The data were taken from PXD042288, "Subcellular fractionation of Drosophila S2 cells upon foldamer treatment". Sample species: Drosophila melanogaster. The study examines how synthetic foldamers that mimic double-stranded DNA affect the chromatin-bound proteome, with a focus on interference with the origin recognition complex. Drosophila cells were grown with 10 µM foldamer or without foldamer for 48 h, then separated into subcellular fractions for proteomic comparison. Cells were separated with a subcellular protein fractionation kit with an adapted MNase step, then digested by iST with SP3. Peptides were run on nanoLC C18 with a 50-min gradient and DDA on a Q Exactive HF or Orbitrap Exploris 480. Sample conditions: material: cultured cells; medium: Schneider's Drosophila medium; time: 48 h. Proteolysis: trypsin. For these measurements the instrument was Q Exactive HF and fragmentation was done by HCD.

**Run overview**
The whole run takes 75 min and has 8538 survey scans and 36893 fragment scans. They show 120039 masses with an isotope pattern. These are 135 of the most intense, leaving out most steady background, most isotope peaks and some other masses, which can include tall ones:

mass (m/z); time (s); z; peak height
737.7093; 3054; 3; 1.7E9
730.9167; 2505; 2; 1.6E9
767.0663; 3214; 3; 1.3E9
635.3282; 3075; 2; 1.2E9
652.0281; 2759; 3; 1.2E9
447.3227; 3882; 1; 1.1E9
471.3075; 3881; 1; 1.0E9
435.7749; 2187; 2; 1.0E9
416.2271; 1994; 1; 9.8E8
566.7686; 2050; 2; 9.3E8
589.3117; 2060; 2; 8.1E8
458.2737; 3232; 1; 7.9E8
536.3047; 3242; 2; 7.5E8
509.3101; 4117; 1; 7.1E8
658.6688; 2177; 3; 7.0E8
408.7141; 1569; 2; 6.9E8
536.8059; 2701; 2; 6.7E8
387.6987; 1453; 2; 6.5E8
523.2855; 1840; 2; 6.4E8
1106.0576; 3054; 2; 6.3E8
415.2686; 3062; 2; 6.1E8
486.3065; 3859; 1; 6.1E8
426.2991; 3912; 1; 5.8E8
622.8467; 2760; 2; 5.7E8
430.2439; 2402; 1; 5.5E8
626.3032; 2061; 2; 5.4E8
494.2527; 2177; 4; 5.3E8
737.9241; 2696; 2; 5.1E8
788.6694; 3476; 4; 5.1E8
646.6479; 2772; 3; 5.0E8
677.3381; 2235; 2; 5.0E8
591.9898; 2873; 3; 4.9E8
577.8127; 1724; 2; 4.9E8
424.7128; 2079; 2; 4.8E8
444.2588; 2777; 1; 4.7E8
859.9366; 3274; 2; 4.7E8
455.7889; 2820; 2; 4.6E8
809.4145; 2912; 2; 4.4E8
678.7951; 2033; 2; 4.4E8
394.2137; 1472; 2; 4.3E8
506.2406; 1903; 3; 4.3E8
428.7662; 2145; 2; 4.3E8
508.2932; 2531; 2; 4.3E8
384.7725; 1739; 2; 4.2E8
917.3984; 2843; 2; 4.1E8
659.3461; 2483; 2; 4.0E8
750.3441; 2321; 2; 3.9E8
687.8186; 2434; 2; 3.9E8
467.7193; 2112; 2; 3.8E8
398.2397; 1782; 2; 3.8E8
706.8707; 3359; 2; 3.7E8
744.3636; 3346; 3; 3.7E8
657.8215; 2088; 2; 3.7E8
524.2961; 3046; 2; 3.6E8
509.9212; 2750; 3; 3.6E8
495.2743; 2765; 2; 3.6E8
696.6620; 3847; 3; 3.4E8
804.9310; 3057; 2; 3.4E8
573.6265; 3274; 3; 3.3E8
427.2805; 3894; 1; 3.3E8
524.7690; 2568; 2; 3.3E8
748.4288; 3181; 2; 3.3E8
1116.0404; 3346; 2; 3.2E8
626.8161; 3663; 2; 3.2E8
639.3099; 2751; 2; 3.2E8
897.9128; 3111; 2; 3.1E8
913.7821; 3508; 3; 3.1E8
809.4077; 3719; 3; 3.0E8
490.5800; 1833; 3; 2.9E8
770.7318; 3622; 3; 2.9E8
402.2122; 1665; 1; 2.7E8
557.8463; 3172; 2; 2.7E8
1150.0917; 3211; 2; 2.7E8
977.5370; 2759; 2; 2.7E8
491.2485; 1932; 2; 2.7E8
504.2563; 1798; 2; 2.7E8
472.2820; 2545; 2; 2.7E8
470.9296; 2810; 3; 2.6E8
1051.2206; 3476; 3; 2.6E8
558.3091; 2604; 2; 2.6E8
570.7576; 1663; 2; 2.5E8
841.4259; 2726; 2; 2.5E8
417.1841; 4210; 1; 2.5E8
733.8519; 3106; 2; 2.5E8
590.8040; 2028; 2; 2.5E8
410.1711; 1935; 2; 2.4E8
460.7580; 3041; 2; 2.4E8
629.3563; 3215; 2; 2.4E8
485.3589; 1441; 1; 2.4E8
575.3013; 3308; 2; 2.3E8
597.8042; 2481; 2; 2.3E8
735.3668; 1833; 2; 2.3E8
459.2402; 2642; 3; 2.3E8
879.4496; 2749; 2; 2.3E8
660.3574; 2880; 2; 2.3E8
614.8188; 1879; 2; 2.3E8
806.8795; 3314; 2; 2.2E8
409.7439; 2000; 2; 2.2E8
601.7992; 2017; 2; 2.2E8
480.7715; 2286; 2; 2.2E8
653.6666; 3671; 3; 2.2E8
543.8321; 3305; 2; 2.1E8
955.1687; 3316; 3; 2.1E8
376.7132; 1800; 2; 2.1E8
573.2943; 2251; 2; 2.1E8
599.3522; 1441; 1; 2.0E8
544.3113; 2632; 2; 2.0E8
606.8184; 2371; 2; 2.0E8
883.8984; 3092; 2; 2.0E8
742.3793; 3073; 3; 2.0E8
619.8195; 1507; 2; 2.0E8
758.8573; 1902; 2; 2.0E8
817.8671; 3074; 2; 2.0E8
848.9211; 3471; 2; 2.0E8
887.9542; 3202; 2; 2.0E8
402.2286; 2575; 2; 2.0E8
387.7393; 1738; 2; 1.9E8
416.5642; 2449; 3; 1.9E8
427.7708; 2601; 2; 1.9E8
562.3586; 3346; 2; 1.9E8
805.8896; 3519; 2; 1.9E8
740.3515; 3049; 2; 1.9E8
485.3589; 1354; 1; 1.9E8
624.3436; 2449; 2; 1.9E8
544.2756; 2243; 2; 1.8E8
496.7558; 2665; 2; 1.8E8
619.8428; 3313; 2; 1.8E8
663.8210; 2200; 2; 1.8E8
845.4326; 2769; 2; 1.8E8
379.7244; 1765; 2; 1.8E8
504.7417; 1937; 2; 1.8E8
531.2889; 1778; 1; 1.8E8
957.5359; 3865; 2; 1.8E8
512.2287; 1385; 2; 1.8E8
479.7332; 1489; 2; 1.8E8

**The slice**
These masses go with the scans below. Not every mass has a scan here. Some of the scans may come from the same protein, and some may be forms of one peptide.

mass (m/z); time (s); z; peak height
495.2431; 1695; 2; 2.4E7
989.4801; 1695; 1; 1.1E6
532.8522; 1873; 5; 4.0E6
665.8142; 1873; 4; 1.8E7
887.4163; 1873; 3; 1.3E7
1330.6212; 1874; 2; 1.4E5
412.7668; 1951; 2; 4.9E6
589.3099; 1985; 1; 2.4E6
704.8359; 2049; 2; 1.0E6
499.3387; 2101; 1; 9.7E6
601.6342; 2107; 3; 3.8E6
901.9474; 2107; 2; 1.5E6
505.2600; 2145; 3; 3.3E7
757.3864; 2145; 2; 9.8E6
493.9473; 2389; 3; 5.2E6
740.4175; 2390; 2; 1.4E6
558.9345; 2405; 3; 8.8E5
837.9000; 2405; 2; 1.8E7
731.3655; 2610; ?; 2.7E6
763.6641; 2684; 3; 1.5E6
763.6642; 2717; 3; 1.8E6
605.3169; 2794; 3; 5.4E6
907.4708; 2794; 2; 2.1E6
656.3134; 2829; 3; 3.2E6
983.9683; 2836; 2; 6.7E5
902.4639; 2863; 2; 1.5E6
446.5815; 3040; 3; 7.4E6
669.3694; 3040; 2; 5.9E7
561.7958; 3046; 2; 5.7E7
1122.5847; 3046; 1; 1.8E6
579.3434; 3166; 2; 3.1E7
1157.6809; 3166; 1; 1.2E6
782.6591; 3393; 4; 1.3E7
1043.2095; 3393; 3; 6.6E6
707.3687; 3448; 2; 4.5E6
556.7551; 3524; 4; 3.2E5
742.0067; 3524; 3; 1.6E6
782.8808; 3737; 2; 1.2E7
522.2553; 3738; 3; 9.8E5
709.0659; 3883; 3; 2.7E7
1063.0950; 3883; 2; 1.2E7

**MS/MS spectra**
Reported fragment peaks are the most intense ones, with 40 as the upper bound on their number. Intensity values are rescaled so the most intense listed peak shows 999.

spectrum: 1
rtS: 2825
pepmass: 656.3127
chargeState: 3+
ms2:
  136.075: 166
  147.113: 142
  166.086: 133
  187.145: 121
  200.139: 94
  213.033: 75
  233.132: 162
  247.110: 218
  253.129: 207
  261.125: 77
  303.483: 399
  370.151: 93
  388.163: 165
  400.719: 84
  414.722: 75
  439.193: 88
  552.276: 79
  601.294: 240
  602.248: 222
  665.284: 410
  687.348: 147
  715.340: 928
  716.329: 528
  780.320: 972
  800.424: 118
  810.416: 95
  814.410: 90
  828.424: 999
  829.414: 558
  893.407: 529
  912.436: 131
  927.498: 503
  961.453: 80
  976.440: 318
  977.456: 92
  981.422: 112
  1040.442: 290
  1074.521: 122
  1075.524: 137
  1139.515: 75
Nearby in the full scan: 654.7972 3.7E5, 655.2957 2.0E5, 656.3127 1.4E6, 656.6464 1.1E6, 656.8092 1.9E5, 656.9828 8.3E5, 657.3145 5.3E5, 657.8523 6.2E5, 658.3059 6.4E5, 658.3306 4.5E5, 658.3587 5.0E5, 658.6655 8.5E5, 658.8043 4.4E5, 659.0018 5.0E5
Best match: YSHVDLIVM[Oxidation]IDGM[Oxidation]NAEK (99%)
Assigned peaks:
136.08: immonium Y
147.11: y(1)
233.13: int(M[Oxidation]I-CO)
247.11: int(VM[Oxidation])
261.13: int(M[Oxidation]I)
370.15: b(3)-H2O
388.16: b(3)
414.72: b(7) 2+
439.19: int(SHVD)
601.29: y(6)-CH4SO
602.25: b(5)
665.28: y(6)
687.35: a(6)
715.34: b(6)
780.32: y(7)
810.42: b(7)-H2O
828.42: b(7)
893.41: y(8)
927.50: b(8)
976.44: y(9)-CH4SO
1040.44: y(9)
1074.52: b(9)
1075.52: b(9) 13C
1139.52: y(10)

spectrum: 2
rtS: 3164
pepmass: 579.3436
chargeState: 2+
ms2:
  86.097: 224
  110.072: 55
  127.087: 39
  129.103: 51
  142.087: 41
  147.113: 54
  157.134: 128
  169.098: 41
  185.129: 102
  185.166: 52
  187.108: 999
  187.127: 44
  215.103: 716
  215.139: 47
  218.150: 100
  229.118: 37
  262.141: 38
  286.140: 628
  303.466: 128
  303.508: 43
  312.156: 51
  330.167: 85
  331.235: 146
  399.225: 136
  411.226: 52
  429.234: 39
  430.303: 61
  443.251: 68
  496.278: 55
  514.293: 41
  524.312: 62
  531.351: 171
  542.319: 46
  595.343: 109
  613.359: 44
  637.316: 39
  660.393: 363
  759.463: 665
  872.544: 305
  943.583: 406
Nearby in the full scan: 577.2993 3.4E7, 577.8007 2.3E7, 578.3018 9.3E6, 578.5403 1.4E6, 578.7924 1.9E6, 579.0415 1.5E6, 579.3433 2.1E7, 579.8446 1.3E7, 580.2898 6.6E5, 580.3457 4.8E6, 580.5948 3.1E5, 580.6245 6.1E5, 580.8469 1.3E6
Best match: DVALVETVIAK (99%)
Assigned peaks:
86.10: immonium L/I
129.10: y(1)-H2O
147.11: y(1)
157.13: int(AL-CO)
185.13: int(AL)
187.11: a(2)
215.10: b(2)
218.15: y(2)
229.12: int(VE)
286.14: b(3)
312.16: int(VET-H2O)
330.17: int(VET)
331.24: y(3)
399.23: b(4)
429.23: int(VETV)
430.30: y(4)
443.25: int(LVET)
531.35: y(5)
660.39: y(6)
759.46: y(7)
872.54: y(8)
943.58: y(9)

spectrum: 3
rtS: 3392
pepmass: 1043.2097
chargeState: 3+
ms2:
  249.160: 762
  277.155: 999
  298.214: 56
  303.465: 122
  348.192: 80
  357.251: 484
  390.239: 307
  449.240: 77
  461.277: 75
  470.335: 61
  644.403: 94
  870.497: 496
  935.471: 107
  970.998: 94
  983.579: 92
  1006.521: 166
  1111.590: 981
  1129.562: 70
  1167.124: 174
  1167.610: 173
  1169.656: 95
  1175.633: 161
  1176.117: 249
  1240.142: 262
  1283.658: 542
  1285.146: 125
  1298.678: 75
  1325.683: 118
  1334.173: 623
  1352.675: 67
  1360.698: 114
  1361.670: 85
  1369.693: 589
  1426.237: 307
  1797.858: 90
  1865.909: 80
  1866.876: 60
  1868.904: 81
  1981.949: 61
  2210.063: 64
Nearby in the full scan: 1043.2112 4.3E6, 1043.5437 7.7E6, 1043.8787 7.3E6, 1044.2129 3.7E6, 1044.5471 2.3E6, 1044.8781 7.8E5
Best match: YLIATSEQPIAAYHRDEWLPESSLPIK (99%)
Assigned peaks:
249.16: a(2)
277.16: b(2)
298.21: int(LIA)
357.25: y(3)
390.24: b(3)
461.28: b(4)
470.34: y(4)
644.40: y(6)
870.50: y(8)
935.47: y(15) 2+
971.00: y(16) 2+
983.58: y(9)
1006.52: y(17) 2+
1111.59: y(19) 2+
1129.56: b(19) 2+
1169.66: y(10)
1175.63: y(20) 2+
1240.14: y(21) 2+
1283.66: y(22) 2+
1325.68: y(23)-NH3 2+
1334.17: y(23) 2+
1360.70: y(24)-H2O 2+
1369.69: y(24) 2+
1426.24: y(25) 2+

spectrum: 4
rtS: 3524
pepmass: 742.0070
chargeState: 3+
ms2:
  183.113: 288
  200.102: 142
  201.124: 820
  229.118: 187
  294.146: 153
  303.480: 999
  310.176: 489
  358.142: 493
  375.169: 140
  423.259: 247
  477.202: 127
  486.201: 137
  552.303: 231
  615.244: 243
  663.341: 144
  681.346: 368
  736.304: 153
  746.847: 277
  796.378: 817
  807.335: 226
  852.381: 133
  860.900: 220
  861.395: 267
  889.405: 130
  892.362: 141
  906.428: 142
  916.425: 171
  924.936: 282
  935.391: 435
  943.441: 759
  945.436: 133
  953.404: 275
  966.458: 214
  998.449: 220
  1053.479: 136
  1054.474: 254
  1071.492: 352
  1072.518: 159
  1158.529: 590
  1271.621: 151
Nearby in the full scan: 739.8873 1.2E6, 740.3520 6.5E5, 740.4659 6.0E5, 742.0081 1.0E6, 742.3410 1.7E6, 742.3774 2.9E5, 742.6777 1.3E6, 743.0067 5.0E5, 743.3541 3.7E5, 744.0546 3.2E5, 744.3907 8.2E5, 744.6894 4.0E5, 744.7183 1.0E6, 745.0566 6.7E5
Best match: EVM[Oxidation]QEVAQLSQFDEELYK plus a sodium ion in place of a proton (+21.982 Da), site not determined (90%)
Assigned peaks:
200.10: int(AQ)
201.12: a(2)
229.12: b(2)
310.18: y(2)
358.14: b(3)-H2O
375.17: int(VM[Oxidation]Q)
423.26: y(3)
486.20: b(4)-H2O
552.30: y(4)
663.34: y(5)-H2O
681.35: y(5)
736.30: b(6)-H2O
796.38: y(6)
807.34: b(7)-H2O
852.38: y(14)-NH3 2+
860.90: y(14) 2+
861.40: y(14) 2+ 13C
889.41: b(8)-CH4SO
916.43: y(15)-NH3 2+
924.94: y(15) 2+
935.39: b(8)-H2O
943.44: y(7)
953.40: b(8)
966.46: y(16)-CH4SO 2+
998.45: y(16) 2+
1053.48: y(8)-H2O
1054.47: y(8)-NH3
1071.49: y(8)
1158.53: y(9)
1271.62: y(10)

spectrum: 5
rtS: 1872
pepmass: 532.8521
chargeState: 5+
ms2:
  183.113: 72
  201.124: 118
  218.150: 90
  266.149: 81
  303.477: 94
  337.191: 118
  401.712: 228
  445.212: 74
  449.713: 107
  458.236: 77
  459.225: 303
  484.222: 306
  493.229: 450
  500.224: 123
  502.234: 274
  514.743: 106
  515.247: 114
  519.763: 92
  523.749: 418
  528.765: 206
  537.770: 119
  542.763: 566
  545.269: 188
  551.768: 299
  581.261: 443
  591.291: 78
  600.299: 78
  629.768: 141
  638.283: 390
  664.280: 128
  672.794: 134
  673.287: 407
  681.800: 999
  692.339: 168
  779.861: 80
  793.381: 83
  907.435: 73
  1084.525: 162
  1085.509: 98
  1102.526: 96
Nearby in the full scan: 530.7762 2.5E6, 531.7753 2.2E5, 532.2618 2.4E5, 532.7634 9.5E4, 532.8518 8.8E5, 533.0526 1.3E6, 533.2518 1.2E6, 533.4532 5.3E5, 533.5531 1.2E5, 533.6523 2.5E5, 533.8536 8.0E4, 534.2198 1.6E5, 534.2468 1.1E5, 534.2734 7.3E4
Best match: EVGNHLHESVPVSNDEDENRVER (90%)
Assigned peaks:
201.12: a(2)
337.19: y(5) 2+
401.71: y(6) 2+
449.71: b(8)-H2O 2+
459.23: y(7) 2+
493.23: b(9)-H2O 2+
502.23: b(9) 2+
514.74: y(8)-H2O 2+
515.25: y(8)-H2O 2+ 13C
523.75: y(8) 2+
542.76: b(10)-H2O 2+
551.77: b(10) 2+
581.26: y(9) 2+
591.29: b(11)-H2O 2+
600.30: b(11) 2+
629.77: y(10)-NH3 2+
638.28: y(10) 2+
672.79: y(11)-H2O 2+
673.29: y(11)-NH3 2+
681.80: y(11) 2+
779.86: y(13) 2+
1084.53: b(10)-H2O
1085.51: b(10)-NH3
1102.53: b(10)
Probable co-eluting peptide: GVNTFSPEGR, 2+, precursor 532.26. Ions: y(4) 458.24, y(5) 545.27, y(6) 692.34, y(7) 793.38, y(8) 907.44

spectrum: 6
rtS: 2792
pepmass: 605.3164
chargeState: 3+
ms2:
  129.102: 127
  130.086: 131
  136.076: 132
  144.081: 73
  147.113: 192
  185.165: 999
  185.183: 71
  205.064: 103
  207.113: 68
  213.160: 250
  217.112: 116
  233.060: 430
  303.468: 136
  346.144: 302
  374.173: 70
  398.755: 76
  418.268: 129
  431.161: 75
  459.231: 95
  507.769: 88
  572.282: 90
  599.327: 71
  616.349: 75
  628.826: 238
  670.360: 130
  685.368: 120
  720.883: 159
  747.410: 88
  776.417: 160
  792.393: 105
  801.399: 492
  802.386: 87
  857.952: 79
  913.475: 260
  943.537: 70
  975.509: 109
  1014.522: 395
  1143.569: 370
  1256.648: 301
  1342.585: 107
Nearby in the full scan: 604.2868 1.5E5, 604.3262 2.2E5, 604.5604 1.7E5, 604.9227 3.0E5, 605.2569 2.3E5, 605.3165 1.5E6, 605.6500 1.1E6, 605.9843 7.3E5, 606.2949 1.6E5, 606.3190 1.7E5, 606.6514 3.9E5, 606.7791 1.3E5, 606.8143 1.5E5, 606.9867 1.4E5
Best match: VIC[+58.0055]AILETHQTETGIK (90%)
Assigned peaks:
129.10: y(1)-H2O
130.09: y(1)-NH3
147.11: y(1)
185.17: a(2)
205.06: int(C[+58.0055]A-CO)
213.16: b(2)
233.06: int(C[+58.0055]A)
346.14: int(IC[+58.0055]A)
374.17: b(3)
418.27: y(4)
459.23: int(IC[+58.0055]AI)
507.77: y(9) 2+
572.28: y(10) 2+
628.83: y(11) 2+
685.37: y(12) 2+
720.88: y(13) 2+
776.42: y(7)
792.39: y(14)-H2O 2+
801.40: y(14) 2+
857.95: y(15) 2+
913.48: y(8)
1014.52: y(9)
1143.57: y(10)
1256.65: y(11)

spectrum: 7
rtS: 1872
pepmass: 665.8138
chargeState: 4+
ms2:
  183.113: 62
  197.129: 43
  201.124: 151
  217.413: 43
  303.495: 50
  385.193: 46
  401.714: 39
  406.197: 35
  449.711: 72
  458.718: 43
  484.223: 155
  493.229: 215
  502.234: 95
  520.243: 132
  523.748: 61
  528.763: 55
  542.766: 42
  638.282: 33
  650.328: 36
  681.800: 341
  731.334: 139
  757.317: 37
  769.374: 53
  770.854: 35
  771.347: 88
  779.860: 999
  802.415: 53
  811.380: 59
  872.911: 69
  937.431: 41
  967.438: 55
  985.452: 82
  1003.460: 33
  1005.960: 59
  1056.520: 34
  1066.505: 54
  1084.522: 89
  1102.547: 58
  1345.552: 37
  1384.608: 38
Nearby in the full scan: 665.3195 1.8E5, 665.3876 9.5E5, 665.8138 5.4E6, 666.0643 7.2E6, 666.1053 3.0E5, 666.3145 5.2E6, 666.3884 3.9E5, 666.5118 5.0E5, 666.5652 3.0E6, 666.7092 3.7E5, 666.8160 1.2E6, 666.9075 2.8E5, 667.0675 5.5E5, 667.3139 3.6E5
Same neutral mass as scan 5, at another charge and at about the same time. Recurring here: scan 5's b(9) 2+, y(6) 2+, y(8) 2+, y(10) 2+, y(11) 2+ and y(13) 2+.
Best match: EVGNHLHESVPVSNDEDENRVER (99%)
Assigned peaks:
197.13: int(VP)
201.12: a(2)
385.19: b(7)-H2O 2+
401.71: y(6) 2+
449.71: b(8)-H2O 2+
458.72: b(8) 2+
493.23: b(9)-H2O 2+
502.23: b(9) 2+
520.24: y(13) 3+
523.75: y(8) 2+
542.77: b(10)-H2O 2+
638.28: y(10) 2+
650.33: b(6)
681.80: y(11) 2+
731.33: y(12) 2+
769.37: b(7)-H2O
770.85: y(13)-H2O 2+
771.35: y(13)-NH3 2+
779.86: y(13) 2+
802.42: y(6)
811.38: y(21) 3+
872.91: y(15) 2+
937.43: y(16) 2+
985.45: b(9)-H2O
1003.46: b(9)
1005.96: y(17) 2+
1084.52: b(10)-H2O

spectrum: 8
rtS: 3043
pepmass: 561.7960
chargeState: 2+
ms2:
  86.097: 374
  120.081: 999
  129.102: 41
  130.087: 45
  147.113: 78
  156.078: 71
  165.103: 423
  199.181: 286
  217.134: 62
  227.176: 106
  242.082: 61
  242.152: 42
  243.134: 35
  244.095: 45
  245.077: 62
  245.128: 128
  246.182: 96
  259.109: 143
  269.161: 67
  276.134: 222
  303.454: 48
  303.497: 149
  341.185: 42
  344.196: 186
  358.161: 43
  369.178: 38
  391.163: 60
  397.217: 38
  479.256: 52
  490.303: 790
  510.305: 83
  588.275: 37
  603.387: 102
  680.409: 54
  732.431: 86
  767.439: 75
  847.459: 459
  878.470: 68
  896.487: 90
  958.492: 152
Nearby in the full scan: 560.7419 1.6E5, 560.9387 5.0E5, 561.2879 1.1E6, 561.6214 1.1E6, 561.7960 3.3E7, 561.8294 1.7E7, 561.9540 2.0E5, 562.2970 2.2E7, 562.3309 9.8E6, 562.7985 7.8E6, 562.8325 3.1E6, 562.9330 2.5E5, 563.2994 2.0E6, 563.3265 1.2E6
Best match: FQDEIPFVK (99%)
Assigned peaks:
86.10: immonium L/I
120.08: immonium F
129.10: y(1)-H2O
130.09: y(1)-NH3
147.11: y(1)
217.13: int(PF-CO)
243.13: int(EI)
244.10: int(QD)
245.08: int(DE)
245.13: int(PF)
246.18: y(2)
259.11: b(2)-NH3
276.13: b(2)
344.20: int(PFV)
358.16: int(DEI)
391.16: b(3)
479.26: y(8)-H2O 2+
490.30: y(4)
603.39: y(5)
732.43: y(6)
847.46: y(7)
958.49: y(8)-NH3

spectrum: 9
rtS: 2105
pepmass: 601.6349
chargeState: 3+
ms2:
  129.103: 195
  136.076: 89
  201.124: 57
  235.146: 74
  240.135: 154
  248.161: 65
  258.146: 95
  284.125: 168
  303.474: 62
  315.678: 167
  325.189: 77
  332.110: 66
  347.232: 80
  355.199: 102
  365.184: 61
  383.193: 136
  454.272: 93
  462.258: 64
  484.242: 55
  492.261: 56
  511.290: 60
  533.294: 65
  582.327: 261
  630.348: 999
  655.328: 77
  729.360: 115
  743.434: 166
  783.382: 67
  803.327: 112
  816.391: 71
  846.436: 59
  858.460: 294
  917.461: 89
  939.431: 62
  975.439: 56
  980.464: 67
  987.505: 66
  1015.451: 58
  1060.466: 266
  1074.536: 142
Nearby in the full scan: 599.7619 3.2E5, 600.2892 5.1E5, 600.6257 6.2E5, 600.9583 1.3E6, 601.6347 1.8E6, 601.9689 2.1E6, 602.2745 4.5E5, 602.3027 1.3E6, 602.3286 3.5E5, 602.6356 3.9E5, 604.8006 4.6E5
Best match: KEPVGAM[Oxidation]SEDLPADVTK (99%)
Assigned peaks:
129.10: y(1)-H2O
201.12: int(VT)
240.14: b(2)-H2O
248.16: y(2)
258.15: b(2)
284.13: int(PAD)
315.68: y(6) 2+
325.19: int(PVGA)
332.11: int(SED)
347.23: y(3)
355.20: b(3)
365.18: b(7) 2+
383.19: int(EPVG)
454.27: b(4)
462.26: y(4)
484.24: int(PADVT)
511.29: b(5)
533.29: y(5)
582.33: b(6)
630.35: y(6)
729.36: b(7)
743.43: y(7)
816.39: b(8)
858.46: y(8)
987.51: y(9)
1060.47: b(10)
1074.54: y(10)

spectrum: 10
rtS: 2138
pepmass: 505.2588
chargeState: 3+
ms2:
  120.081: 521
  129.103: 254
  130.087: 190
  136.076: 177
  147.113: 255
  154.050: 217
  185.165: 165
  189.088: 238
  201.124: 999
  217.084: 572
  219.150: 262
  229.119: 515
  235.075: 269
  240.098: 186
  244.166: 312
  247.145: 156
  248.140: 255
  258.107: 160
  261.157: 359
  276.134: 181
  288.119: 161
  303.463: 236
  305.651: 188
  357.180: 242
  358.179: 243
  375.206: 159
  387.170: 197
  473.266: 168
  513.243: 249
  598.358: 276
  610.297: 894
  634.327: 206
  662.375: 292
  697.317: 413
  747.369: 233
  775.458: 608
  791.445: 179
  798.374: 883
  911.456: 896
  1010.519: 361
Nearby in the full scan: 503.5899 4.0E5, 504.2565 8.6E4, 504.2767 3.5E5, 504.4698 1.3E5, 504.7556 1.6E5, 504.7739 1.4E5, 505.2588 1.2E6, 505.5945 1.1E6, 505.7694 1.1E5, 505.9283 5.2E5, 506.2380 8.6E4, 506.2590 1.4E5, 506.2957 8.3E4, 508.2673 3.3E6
Best match: VEQFVLTSPHDNK (99%)
Assigned peaks:
120.08: immonium F
129.10: y(1)-H2O
130.09: y(1)-NH3
147.11: y(1)
189.09: int(TS)
201.12: a(2)
219.15: int(FV-CO)
229.12: b(2)
240.10: int(EQ-H2O)
247.15: int(FV)
248.14: int(QF-CO)
258.11: int(EQ)
261.16: y(2)
276.13: int(QF)
305.65: y(5) 2+
357.18: b(3)
358.18: y(3)-H2O
375.21: int(QFV)
513.24: y(4)
610.30: y(5)
634.33: y(11)-H2O 2+
697.32: y(6)
798.37: y(7)
911.46: y(8)
1010.52: y(9)

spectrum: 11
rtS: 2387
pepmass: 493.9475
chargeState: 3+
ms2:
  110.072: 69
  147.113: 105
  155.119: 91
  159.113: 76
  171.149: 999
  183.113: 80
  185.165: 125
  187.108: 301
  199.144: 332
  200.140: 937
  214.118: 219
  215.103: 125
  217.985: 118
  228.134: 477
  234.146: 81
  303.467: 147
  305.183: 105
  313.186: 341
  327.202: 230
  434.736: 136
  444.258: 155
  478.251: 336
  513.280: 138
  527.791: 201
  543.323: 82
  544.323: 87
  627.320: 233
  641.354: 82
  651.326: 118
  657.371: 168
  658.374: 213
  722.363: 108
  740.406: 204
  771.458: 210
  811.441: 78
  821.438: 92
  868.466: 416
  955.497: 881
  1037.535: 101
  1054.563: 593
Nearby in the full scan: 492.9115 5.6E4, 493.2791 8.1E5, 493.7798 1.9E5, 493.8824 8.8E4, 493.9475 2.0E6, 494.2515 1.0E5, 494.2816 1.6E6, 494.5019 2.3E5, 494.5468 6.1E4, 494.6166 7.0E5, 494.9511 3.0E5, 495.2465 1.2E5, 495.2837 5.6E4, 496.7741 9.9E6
Best match: VVNIVSGALNHAASK (99%)
Assigned peaks:
110.07: immonium H
147.11: y(1)
159.11: int(VS-CO)
171.15: a(2)
187.11: int(VS)
199.14: b(2)
200.14: int(NI-CO)
214.12: int(VN)
228.13: int(NI)
234.15: y(2)
305.18: y(3)
313.19: b(3)
327.20: int(VNI)
434.74: y(9) 2+
478.25: y(10) 2+
513.28: y(5)
527.79: y(11) 2+
627.32: y(6)
641.35: y(13) 2+
740.41: y(7)
811.44: y(8)
868.47: y(9)
955.50: y(10)
1037.54: y(11)-NH3
1054.56: y(11)

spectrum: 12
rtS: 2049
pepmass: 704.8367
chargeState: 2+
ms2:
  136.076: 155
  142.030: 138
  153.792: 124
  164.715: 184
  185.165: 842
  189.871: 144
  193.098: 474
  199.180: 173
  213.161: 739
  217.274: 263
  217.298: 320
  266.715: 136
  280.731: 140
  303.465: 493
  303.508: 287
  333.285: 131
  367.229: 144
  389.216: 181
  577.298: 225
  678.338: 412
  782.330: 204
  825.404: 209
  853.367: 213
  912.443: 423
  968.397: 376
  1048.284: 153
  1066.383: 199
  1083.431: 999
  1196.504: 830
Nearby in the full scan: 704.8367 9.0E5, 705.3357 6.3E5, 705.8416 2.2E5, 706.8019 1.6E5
Best match: VLIDDAM[Dioxidation]TENQK (85%)
Assigned peaks:
185.17: a(2)
213.16: b(2)
389.22: y(3)
782.33: y(6)
853.37: y(7)
968.40: y(8)
1066.38: y(9)-NH3
1083.43: y(9)
1196.50: y(10)

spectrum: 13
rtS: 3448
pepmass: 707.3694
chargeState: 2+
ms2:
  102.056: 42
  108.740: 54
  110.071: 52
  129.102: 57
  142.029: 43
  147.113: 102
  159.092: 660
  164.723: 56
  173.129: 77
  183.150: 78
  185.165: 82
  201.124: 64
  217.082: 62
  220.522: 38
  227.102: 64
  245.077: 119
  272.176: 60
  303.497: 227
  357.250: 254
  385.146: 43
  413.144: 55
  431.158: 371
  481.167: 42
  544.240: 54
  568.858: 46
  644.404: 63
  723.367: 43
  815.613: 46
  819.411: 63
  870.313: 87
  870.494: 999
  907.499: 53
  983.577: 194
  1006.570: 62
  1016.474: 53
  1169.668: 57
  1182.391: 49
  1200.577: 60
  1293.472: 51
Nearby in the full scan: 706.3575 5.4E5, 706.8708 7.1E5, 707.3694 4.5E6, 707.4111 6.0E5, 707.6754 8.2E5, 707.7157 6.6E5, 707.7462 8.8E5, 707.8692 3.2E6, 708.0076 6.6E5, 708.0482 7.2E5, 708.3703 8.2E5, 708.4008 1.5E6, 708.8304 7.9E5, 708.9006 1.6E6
Relative to scan 3, this peptide measures about 1713.88 Da lighter. The peaks in common include that scan's y(3), y(6), y(8), y(9) and y(10).
Best match: DEWLPESSLPIK (99%)
Assigned peaks:
102.06: immonium E
129.10: y(1)-H2O
147.11: y(1)
159.09: immonium W
173.13: int(SL-CO)
201.12: int(SL)
217.08: a(2)
227.10: int(PE)
245.08: b(2)
357.25: y(3)
413.14: b(3)-H2O
431.16: b(3)
544.24: b(4)
644.40: y(6)
870.49: y(8)
983.58: y(9)
1169.67: y(10)

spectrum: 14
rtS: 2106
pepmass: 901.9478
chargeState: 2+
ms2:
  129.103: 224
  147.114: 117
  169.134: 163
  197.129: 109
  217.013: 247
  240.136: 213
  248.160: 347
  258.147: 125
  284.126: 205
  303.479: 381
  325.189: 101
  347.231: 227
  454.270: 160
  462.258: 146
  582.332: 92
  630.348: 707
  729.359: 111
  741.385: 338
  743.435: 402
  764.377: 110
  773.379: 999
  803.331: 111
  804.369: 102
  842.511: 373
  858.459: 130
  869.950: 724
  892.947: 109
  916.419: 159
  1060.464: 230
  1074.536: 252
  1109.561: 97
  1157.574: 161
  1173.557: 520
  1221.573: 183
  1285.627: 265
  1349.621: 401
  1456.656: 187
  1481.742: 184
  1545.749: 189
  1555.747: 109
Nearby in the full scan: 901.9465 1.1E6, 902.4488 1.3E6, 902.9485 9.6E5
Same neutral mass as scan 9, at another charge and at about the same time. Recurring here: scan 9's b(10), y(2), y(3), y(4), y(6), y(7), y(8) and y(10).
Best match: KEPVGAM[Oxidation]SEDLPADVTK (99%)
Assigned peaks:
129.10: y(1)-H2O
147.11: y(1)
169.13: int(PV-CO)
197.13: int(PV)
240.14: b(2)-H2O
248.16: y(2)
258.15: b(2)
284.13: int(PAD)
325.19: int(PVGA)
347.23: y(3)
454.27: b(4)
462.26: y(4)
582.33: b(6)
630.35: y(6)
729.36: b(7)
741.39: y(15)-CH4SO 2+
743.44: y(7)
764.38: y(15)-H2O 2+
773.38: y(15) 2+
858.46: y(8)
869.95: p-CH4SO 2+
892.95: p-H2O 2+
1060.46: b(10)
1074.54: y(10)
1157.57: y(11)-CH4SO
1173.56: b(11)
1221.57: y(11)
1285.63: y(13)-CH4SO
1349.62: y(13)
1456.66: b(14)
1545.75: y(15)
1555.75: b(15)

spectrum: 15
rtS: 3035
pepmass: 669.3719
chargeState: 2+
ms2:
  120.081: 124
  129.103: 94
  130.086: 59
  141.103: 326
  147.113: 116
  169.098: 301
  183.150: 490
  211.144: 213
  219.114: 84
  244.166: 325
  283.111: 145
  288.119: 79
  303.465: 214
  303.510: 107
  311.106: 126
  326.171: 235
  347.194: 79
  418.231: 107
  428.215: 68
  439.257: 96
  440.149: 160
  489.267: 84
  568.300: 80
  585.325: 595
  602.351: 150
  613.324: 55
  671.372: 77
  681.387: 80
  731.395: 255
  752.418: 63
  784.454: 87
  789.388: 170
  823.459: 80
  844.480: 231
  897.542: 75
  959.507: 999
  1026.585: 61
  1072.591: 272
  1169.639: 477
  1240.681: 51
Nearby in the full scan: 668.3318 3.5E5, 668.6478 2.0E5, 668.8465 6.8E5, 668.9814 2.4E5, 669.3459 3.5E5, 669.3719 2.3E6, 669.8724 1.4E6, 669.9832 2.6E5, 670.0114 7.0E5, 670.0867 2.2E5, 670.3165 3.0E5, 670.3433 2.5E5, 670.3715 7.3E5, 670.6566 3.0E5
Best match: PAPIDLELAAAEK (99%)
Assigned peaks:
129.10: y(1)-H2O
130.09: y(1)-NH3
141.10: a(2)
147.11: y(1)
169.10: b(2)
183.15: int(PI-CO)
211.14: int(PI)
326.17: int(PID)
347.19: y(3)
418.23: y(4)
439.26: int(PIDL)
489.27: y(5)
568.30: int(PIDLE)
585.33: y(11) 2+
602.35: y(6)
681.39: int(PIDLEL)
731.40: y(7)
844.48: y(8)
959.51: y(9)
1072.59: y(10)
1169.64: y(11)
1240.68: y(12)

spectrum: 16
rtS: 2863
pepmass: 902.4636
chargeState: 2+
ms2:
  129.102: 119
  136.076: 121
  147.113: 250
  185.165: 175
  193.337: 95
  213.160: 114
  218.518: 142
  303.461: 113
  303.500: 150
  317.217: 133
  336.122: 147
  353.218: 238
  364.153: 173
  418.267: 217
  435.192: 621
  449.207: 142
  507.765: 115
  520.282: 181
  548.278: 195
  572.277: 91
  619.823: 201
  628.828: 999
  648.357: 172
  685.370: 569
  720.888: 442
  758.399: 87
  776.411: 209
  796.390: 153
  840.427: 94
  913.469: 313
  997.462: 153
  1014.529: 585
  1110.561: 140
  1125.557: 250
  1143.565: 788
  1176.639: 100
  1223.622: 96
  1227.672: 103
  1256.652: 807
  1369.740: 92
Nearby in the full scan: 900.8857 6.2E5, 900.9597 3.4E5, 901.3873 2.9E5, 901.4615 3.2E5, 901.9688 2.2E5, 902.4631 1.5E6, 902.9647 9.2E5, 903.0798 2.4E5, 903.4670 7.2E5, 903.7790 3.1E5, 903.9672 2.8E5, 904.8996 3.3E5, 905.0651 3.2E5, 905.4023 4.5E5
Best match: VIC[+47.9847]AILETHQTETGIK (40%)
Assigned peaks:
129.10: y(1)-H2O
147.11: y(1)
185.17: a(2)
213.16: b(2)
317.22: y(3)
336.12: int(IC[+47.9847]A)
364.15: b(3)
418.27: y(4)
435.19: b(4)
449.21: int(IC[+47.9847]AI)
507.77: y(9) 2+
520.28: a(5)
548.28: b(5)
619.82: y(11)-H2O 2+
628.83: y(11) 2+
648.36: y(6)
685.37: y(12) 2+
720.89: y(13) 2+
758.40: y(7)-H2O
776.41: y(7)
796.39: y(14) 2+
913.47: y(8)
1014.53: y(9)
1125.56: y(10)-H2O
1143.57: y(10)
1256.65: y(11)
1369.74: y(12)

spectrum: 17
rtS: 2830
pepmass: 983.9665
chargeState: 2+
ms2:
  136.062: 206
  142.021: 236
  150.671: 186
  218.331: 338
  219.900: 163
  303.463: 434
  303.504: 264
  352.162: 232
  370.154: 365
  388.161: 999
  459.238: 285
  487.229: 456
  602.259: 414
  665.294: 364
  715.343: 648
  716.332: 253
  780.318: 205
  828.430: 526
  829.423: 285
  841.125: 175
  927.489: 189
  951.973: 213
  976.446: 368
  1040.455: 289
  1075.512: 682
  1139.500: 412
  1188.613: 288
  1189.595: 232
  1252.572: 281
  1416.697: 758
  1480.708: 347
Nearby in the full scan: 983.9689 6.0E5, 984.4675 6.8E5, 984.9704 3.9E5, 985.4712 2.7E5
The same neutral mass as scan 1, at another charge and at about the same time. Recurring here: scan 1's b(5), b(6), b(7), b(8), y(6), y(7), y(9) and y(10).
Best match: YSHVDLIVM[Oxidation]IDGM[Oxidation]NAEK (99%)
Assigned peaks:
352.16: int(HVD)
370.15: b(3)-H2O
388.16: b(3)
459.24: a(4)
487.23: b(4)
602.26: b(5)
665.29: y(6)
715.34: b(6)
780.32: y(7)
828.43: b(7)
927.49: b(8)
951.97: p-CH4SO 2+
976.45: y(9)-CH4SO
1040.46: y(9)
1075.51: y(10)-CH4SO
1139.50: y(10)
1252.57: y(11)
1416.70: y(13)-CH4SO
1480.71: y(13)

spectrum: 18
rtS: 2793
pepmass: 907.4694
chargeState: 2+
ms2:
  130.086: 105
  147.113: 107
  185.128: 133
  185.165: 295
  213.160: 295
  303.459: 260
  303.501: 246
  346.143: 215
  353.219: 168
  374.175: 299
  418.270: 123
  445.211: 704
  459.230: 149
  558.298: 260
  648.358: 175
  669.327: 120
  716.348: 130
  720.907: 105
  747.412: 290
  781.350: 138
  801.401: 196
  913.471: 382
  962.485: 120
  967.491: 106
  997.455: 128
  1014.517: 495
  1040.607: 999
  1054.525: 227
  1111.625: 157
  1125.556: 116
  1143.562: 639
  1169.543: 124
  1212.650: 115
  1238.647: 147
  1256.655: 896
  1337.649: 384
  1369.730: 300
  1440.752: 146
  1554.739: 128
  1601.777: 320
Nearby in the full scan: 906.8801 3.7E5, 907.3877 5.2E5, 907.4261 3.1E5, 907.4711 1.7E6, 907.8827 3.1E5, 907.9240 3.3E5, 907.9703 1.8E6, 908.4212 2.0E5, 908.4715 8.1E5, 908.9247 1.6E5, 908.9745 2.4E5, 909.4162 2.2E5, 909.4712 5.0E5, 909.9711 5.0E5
The same neutral mass as scan 6, in a different charge state and at about the same time. The peaks in common include that scan's b(3), y(1), y(4), y(8), y(9), y(10), y(11) and y(14) 2+.
Best match: VIC[+58.0055]AILETHQTETGIK (90%)
Assigned peaks:
130.09: y(1)-NH3
147.11: y(1)
185.13: int(AI)
185.17: a(2)
213.16: b(2)
346.14: int(IC[+58.0055]A)
374.18: b(3)
418.27: y(4)
445.21: b(4)
459.23: int(IC[+58.0055]AI)
558.30: b(5)
648.36: y(6)
801.40: y(14) 2+
913.47: y(8)
1014.52: y(9)
1125.56: y(10)-H2O
1143.56: y(10)
1238.65: y(11)-H2O
1256.66: y(11)
1369.73: y(12)
1440.75: y(13)
1554.74: b(14)
1601.78: y(14)

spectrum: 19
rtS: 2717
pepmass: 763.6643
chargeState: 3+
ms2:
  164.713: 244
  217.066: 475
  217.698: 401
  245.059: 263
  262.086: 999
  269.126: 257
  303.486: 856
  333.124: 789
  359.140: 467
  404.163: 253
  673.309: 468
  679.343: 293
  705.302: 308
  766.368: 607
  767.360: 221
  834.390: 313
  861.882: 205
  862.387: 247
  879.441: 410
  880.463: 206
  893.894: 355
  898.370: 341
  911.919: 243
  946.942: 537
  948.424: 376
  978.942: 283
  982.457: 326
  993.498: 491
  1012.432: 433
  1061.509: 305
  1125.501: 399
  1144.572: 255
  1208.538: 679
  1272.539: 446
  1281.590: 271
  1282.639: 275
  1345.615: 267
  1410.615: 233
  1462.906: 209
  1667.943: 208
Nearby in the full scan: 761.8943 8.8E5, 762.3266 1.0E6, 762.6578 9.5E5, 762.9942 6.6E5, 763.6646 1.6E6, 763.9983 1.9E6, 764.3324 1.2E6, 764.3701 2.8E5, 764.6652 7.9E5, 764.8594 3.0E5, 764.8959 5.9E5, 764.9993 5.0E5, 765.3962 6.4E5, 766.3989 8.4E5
Best match: M[+15.9949]NAAVDYVHMLNATM[+31.9898]C[+58.0055]AATR (30%); or M[+15.9949]NAAVDYVHM[+31.9898]LNATMC[+58.0055]AATR (10%)
Assigned peaks for the first candidate:
245.06: b(2)-NH3
262.09: b(2)
269.13: b(3)-CH4SO
333.12: b(3)
404.16: b(4)
705.30: y(12) 2+
862.39: b(8)-H2O
893.89: y(15) 2+
978.94: y(17) 2+
1272.54: y(11)

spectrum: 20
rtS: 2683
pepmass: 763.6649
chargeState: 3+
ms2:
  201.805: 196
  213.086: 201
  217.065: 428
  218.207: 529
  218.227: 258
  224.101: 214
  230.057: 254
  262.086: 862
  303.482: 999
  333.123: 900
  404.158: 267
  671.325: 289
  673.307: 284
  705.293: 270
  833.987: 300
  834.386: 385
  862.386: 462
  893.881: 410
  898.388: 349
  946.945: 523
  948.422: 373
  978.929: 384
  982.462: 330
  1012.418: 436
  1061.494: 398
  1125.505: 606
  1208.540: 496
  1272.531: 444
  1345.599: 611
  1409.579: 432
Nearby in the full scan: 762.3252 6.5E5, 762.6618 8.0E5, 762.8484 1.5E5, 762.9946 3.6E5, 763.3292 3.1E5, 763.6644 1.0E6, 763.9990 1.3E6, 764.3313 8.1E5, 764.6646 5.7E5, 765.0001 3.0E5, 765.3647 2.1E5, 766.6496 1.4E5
Best match: M[+15.9949]NAAVDYVHMLNATM[+31.9898]C[+58.0055]AATR (35%)
Assigned peaks:
262.09: b(2)
333.12: b(3)
404.16: b(4)
705.29: y(12) 2+
862.39: b(8)-H2O
893.88: y(15) 2+
978.93: y(17) 2+
1272.53: y(11)
1409.58: y(12)

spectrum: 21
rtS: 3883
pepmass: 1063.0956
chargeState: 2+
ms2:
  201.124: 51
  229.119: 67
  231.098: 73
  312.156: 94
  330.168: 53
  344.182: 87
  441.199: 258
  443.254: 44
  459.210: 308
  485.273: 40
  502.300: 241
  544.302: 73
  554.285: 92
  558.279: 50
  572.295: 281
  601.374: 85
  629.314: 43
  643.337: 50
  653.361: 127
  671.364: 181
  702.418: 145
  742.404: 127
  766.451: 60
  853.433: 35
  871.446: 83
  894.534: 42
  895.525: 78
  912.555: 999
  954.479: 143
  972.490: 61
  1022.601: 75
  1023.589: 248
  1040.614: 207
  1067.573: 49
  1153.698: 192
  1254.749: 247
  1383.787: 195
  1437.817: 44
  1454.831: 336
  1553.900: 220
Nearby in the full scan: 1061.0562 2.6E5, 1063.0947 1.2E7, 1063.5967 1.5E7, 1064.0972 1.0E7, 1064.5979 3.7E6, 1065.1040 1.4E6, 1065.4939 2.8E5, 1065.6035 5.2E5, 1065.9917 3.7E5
Best match: DLTEIVAETLQPLTVNQIK (99%)
Assigned peaks:
201.12: a(2)
229.12: b(2)
231.10: int(TE)
312.16: b(3)-H2O
330.17: b(3)
344.18: int(LTE)
441.20: b(4)-H2O
443.25: int(TEIV)
459.21: b(4)
485.27: y(4)-NH3
502.30: y(4)
544.30: a(5)
554.29: b(5)-H2O
572.30: b(5)
601.37: y(5)
653.36: int(PLTVNQ)
671.36: b(6)
702.42: y(6)
742.40: b(7)
853.43: b(8)-H2O
871.45: b(8)
895.53: y(8)-NH3
912.56: y(8)
954.48: b(9)-H2O
972.49: b(9)
1022.60: y(9)-H2O
1023.59: y(9)-NH3
1040.61: y(9)
1067.57: b(10)-H2O
1153.70: y(10)
1254.75: y(11)
1383.79: y(12)
1454.83: y(13)
1553.90: y(14)

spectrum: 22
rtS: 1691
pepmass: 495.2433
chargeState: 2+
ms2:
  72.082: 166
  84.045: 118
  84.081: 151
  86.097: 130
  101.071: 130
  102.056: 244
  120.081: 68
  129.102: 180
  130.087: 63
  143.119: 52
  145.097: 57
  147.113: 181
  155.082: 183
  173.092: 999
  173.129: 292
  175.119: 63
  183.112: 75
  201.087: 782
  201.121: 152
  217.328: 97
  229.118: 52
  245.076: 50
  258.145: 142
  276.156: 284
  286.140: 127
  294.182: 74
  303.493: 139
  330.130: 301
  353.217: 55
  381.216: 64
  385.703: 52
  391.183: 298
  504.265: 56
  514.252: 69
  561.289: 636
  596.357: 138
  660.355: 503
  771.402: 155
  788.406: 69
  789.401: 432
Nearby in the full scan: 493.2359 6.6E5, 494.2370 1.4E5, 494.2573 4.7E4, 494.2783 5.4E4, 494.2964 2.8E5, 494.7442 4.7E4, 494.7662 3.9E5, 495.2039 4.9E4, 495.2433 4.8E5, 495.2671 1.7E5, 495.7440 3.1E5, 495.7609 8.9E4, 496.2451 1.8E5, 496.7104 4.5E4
Best match: AEEVGIDEK (99%)
Assigned peaks:
72.08: immonium V
84.05: immonium E-H2O
84.08: immonium K-NH3
86.10: immonium L/I
102.06: immonium E
129.10: y(1)-H2O
130.09: y(1)-NH3
147.11: y(1)
173.09: a(2)
201.09: b(2)
229.12: int(EV)
245.08: int(DE)
258.15: y(2)-H2O
276.16: y(2)
286.14: int(EVG)
330.13: b(3)
391.18: y(3)
504.27: y(4)
561.29: y(5)
660.36: y(6)
789.40: y(7)

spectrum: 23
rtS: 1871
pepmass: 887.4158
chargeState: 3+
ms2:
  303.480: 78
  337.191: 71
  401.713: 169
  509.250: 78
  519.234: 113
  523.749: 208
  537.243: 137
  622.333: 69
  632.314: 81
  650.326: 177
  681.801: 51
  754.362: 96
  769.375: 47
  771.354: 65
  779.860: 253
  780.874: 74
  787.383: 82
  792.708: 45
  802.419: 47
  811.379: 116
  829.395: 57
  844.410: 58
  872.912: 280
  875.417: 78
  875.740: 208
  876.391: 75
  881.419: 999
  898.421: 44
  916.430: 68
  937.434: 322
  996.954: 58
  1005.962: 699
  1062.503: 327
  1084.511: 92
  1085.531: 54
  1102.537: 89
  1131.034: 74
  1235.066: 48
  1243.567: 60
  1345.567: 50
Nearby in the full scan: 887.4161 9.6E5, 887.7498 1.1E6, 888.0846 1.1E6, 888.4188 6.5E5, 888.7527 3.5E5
The same neutral mass as scan 7, at another charge and at about the same time. Recurring here: scan 7's y(6) 2+, y(8) 2+, y(11) 2+, y(13) 2+, y(15) 2+, y(16) 2+, y(17) 2+ and y(21) 3+.
Best match: EVGNHLHESVPVSNDEDENRVER (99%)
Assigned peaks:
337.19: y(5) 2+
401.71: y(6) 2+
509.25: a(5)
519.23: b(5)-H2O
523.75: y(8) 2+
537.24: b(5)
622.33: a(6)
632.31: b(6)-H2O
650.33: b(6)
681.80: y(11) 2+
769.38: b(7)-H2O
771.35: y(13)-NH3 2+
779.86: y(13) 2+
787.38: b(7)
802.42: y(6)
811.38: y(21) 3+
829.40: y(14) 2+
872.91: y(15) 2+
881.42: p-H2O 3+
898.42: b(8)-H2O
916.43: b(8)
937.43: y(16) 2+
996.95: y(17)-H2O 2+
1005.96: y(17) 2+
1062.50: y(18) 2+
1084.51: b(10)-H2O
1102.54: b(10)
1131.03: y(19) 2+
1243.57: b(22) 2+
1345.57: y(11)-NH3

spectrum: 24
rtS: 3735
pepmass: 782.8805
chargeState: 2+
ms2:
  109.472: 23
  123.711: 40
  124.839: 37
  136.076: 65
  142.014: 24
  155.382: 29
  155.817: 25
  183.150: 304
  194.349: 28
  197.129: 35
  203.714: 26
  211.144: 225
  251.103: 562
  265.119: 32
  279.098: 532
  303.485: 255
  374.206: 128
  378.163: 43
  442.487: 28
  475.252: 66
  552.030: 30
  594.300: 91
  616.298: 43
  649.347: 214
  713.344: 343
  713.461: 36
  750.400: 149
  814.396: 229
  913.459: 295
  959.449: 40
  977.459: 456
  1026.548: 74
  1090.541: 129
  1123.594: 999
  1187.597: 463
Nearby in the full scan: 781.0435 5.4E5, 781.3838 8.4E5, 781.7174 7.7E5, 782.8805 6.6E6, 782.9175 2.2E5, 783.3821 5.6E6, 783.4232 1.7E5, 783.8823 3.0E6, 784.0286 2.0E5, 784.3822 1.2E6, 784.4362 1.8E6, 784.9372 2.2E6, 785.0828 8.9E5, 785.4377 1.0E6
Best match: DYVPLYTPFFM[Oxidation]R (99%)
Assigned peaks:
136.08: immonium Y
183.15: int(PL-CO)
197.13: int(VP)
211.14: int(PL)
251.10: a(2)
265.12: int(YT)
279.10: b(2)
374.21: int(PLY)
378.16: b(3)
475.25: int(PLYT)
594.30: y(9) 2+
616.30: y(4)
649.35: y(5)-CH4SO
713.34: y(5)
750.40: y(6)-CH4SO
814.40: y(6)
913.46: y(7)-CH4SO
959.45: y(7)-H2O
977.46: y(7)
1026.55: y(8)-CH4SO
1090.54: y(8)
1123.59: y(9)-CH4SO
1187.60: y(9)

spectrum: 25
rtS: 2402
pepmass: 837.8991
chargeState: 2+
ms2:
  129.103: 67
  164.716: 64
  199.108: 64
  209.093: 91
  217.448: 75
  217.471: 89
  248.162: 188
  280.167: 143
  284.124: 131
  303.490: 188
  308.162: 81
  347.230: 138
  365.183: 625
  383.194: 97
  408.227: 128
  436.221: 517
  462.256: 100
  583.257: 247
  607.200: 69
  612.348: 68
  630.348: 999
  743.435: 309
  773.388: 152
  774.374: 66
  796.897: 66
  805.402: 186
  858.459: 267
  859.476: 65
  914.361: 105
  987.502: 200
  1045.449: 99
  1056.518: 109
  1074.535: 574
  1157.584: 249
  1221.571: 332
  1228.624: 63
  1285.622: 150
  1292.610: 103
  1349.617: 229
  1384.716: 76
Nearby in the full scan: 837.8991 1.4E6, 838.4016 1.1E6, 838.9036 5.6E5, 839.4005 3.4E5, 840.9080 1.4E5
Against scan 14, the neutral mass is about 128.10 Da lighter. Recurring here: that scan's y(2), y(3), y(4), y(6), y(7), y(8), y(10) and y(11). Shifted by that mass: that scan's b(11) to 1045.45 (b(10) here).
Best match: EPVGAM[Oxidation]SEDLPADVTK (99%)
Assigned peaks:
129.10: y(1)-H2O
199.11: a(2)
209.09: b(2)-H2O
248.16: y(2)
284.12: int(PAD)
308.16: b(3)-H2O
347.23: y(3)
365.18: b(4)-H2O
383.19: b(4)
436.22: b(5)-H2O
462.26: y(4)
583.26: b(6)-H2O
630.35: y(6)
743.44: y(7)
858.46: y(8)
914.36: b(9)-H2O
987.50: y(9)
1045.45: b(10)
1056.52: y(10)-H2O
1074.54: y(10)
1221.57: y(11)
1292.61: y(12)

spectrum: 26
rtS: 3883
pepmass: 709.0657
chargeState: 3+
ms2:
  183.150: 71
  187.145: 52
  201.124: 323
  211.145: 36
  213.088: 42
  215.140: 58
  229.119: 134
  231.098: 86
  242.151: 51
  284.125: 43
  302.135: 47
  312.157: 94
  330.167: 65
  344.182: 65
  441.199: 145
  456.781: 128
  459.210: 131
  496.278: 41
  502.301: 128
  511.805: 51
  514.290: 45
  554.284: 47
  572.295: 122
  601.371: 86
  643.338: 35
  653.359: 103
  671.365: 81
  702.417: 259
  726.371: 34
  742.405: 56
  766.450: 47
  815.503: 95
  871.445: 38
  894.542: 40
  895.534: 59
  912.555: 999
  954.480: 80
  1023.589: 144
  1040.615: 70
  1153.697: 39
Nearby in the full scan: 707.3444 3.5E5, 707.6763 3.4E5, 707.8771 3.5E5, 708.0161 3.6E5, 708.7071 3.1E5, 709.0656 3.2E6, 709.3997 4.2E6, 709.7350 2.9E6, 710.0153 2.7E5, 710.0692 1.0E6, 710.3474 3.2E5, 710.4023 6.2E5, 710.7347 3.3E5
Same neutral mass as scan 21, at another charge and at about the same time. Shared peaks include scan 21's b(7), b(8), y(4), y(5), y(6), y(8), y(9) and y(10).
Best match: DLTEIVAETLQPLTVNQIK (99%)
Assigned peaks:
183.15: int(PL-CO)
187.15: int(LT-CO)
201.12: a(2)
211.15: int(PL)
213.09: int(TE-H2O)
215.14: int(LT)
229.12: b(2)
231.10: int(TE)
242.15: int(LQ)
284.13: int(AET-H2O)
302.14: int(AET)
312.16: b(3)-H2O
330.17: b(3)
344.18: int(LTE)
441.20: b(4)-H2O
456.78: y(8) 2+
459.21: b(4)
502.30: y(4)
511.81: y(9)-H2O 2+
554.28: b(5)-H2O
572.30: b(5)
601.37: y(5)
653.36: b(6)-H2O
671.37: b(6)
702.42: y(6)
742.41: b(7)
815.50: y(7)
871.45: b(8)
894.54: y(8)-H2O
895.53: y(8)-NH3
912.56: y(8)
954.48: b(9)-H2O
1023.59: y(9)-NH3
1040.62: y(9)
1153.70: y(10)

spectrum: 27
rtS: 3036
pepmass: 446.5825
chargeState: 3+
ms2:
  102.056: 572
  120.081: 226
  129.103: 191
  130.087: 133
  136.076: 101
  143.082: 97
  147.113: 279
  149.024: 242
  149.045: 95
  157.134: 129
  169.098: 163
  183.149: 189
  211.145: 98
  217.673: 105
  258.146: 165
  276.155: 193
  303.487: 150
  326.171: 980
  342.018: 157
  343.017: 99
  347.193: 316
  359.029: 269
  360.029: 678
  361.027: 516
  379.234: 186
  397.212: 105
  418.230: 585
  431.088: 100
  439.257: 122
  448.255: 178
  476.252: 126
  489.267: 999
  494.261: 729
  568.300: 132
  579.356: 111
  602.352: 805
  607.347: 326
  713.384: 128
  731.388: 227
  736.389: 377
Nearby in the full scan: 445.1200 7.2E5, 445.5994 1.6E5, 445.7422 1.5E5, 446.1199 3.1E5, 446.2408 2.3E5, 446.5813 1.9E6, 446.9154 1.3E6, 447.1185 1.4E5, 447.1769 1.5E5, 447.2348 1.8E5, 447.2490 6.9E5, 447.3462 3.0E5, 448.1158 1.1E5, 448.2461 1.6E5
Same neutral mass as scan 15, at another charge and at about the same time. Shared peaks include that scan's b(2), y(1), y(3), y(4), y(5), y(6) and y(7).
Best match: PAPIDLELAAAEK (99%)
Assigned peaks:
102.06: immonium E
129.10: y(1)-H2O
130.09: y(1)-NH3
143.08: int(AA)
147.11: y(1)
169.10: b(2)
183.15: int(PI-CO)
211.15: int(PI)
258.15: y(2)-H2O
276.16: y(2)
326.17: int(PID)
347.19: y(3)
379.23: b(4)
397.21: int(APID)
418.23: y(4)
439.26: int(PIDL)
476.25: b(5)-H2O
489.27: y(5)
494.26: b(5)
568.30: int(PIDLE)
602.35: y(6)
607.35: b(6)
713.38: y(7)-H2O
731.39: y(7)
736.39: b(7)

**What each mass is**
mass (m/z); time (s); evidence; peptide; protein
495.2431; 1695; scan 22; AEEVGIDEK; SerRS
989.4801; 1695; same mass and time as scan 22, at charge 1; AEEVGIDEK; SerRS
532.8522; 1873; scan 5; EVGNHLHESVPVSNDEDENRVER; SerRS
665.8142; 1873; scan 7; EVGNHLHESVPVSNDEDENRVER; SerRS
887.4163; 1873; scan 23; EVGNHLHESVPVSNDEDENRVER; SerRS
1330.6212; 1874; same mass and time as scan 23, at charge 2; EVGNHLHESVPVSNDEDENRVER; SerRS
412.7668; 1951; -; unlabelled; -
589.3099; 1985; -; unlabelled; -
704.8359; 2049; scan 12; VLIDDAM[Dioxidation]TENQK; SerRS
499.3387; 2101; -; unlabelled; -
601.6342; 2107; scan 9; KEPVGAM[Oxidation]SEDLPADVTK; SerRS
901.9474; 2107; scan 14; KEPVGAM[Oxidation]SEDLPADVTK; SerRS
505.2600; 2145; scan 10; VEQFVLTSPHDNK; SerRS
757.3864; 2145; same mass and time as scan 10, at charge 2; VEQFVLTSPHDNK; SerRS
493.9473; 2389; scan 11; VVNIVSGALNHAASK; SerRS
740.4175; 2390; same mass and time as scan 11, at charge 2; VVNIVSGALNHAASK; SerRS
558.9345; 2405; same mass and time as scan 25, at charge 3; EPVGAM[Oxidation]SEDLPADVTK; SerRS
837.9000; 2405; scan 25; EPVGAM[Oxidation]SEDLPADVTK; SerRS
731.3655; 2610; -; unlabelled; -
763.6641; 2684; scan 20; M[+15.9949]NAAVDYVHMLNATM[+31.9898]C[+58.0055]AATR (only a guess); SerRS, if the peptide is right
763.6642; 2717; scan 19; M[+15.9949]NAAVDYVHMLNATM[+31.9898]C[+58.0055]AATR (only a guess); SerRS, if the peptide is right
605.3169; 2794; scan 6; VIC[+58.0055]AILETHQTETGIK; SerRS
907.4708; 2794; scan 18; VIC[+58.0055]AILETHQTETGIK; SerRS
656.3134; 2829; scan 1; YSHVDLIVM[Oxidation]IDGM[Oxidation]NAEK; SerRS
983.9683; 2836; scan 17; YSHVDLIVM[Oxidation]IDGM[Oxidation]NAEK; SerRS
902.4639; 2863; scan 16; VIC[+47.9847]AILETHQTETGIK (only a guess); SerRS, if the peptide is right
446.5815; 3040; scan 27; PAPIDLELAAAEK; SerRS
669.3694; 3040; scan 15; PAPIDLELAAAEK; SerRS
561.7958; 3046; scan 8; FQDEIPFVK; SerRS
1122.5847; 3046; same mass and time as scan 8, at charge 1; FQDEIPFVK; SerRS
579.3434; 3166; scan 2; DVALVETVIAK; SerRS
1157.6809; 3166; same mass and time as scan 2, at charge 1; DVALVETVIAK; SerRS
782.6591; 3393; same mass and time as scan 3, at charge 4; YLIATSEQPIAAYHRDEWLPESSLPIK; SerRS
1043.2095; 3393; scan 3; YLIATSEQPIAAYHRDEWLPESSLPIK; SerRS
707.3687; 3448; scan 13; DEWLPESSLPIK; SerRS
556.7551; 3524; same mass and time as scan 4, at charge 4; EVM[Oxidation]QEVAQLSQFDEELYK, carrying a sodium ion in place of a proton (+21.982 Da) at an undetermined site; SerRS
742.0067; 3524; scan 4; EVM[Oxidation]QEVAQLSQFDEELYK + a sodium ion in place of a proton (+21.982 Da) (site open); SerRS
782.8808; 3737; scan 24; DYVPLYTPFFM[Oxidation]R; SerRS
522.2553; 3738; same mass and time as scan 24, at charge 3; DYVPLYTPFFM[Oxidation]R; SerRS
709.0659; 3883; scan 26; DLTEIVAETLQPLTVNQIK; SerRS
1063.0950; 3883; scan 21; DLTEIVAETLQPLTVNQIK; SerRS

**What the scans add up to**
- Scans 1, 2, 3, 4, 5, 6, 7, 8, 9, 10, 11, 12, 13, 14, 15, 17, 18, 21, 22, 23, 24, 25, 26 and 27: 17 peptides of serine--tRNA ligase (SerRS, Q9VQL1). These scans cover residues 29-39, 71-106, 110-121, 136-158, 169-185, 220-231, 233-250, 259-294, 325-337, 362-376, 437-452 and 465-486 of its 501 residues. Scans 16, 19 and 20 may belong here too.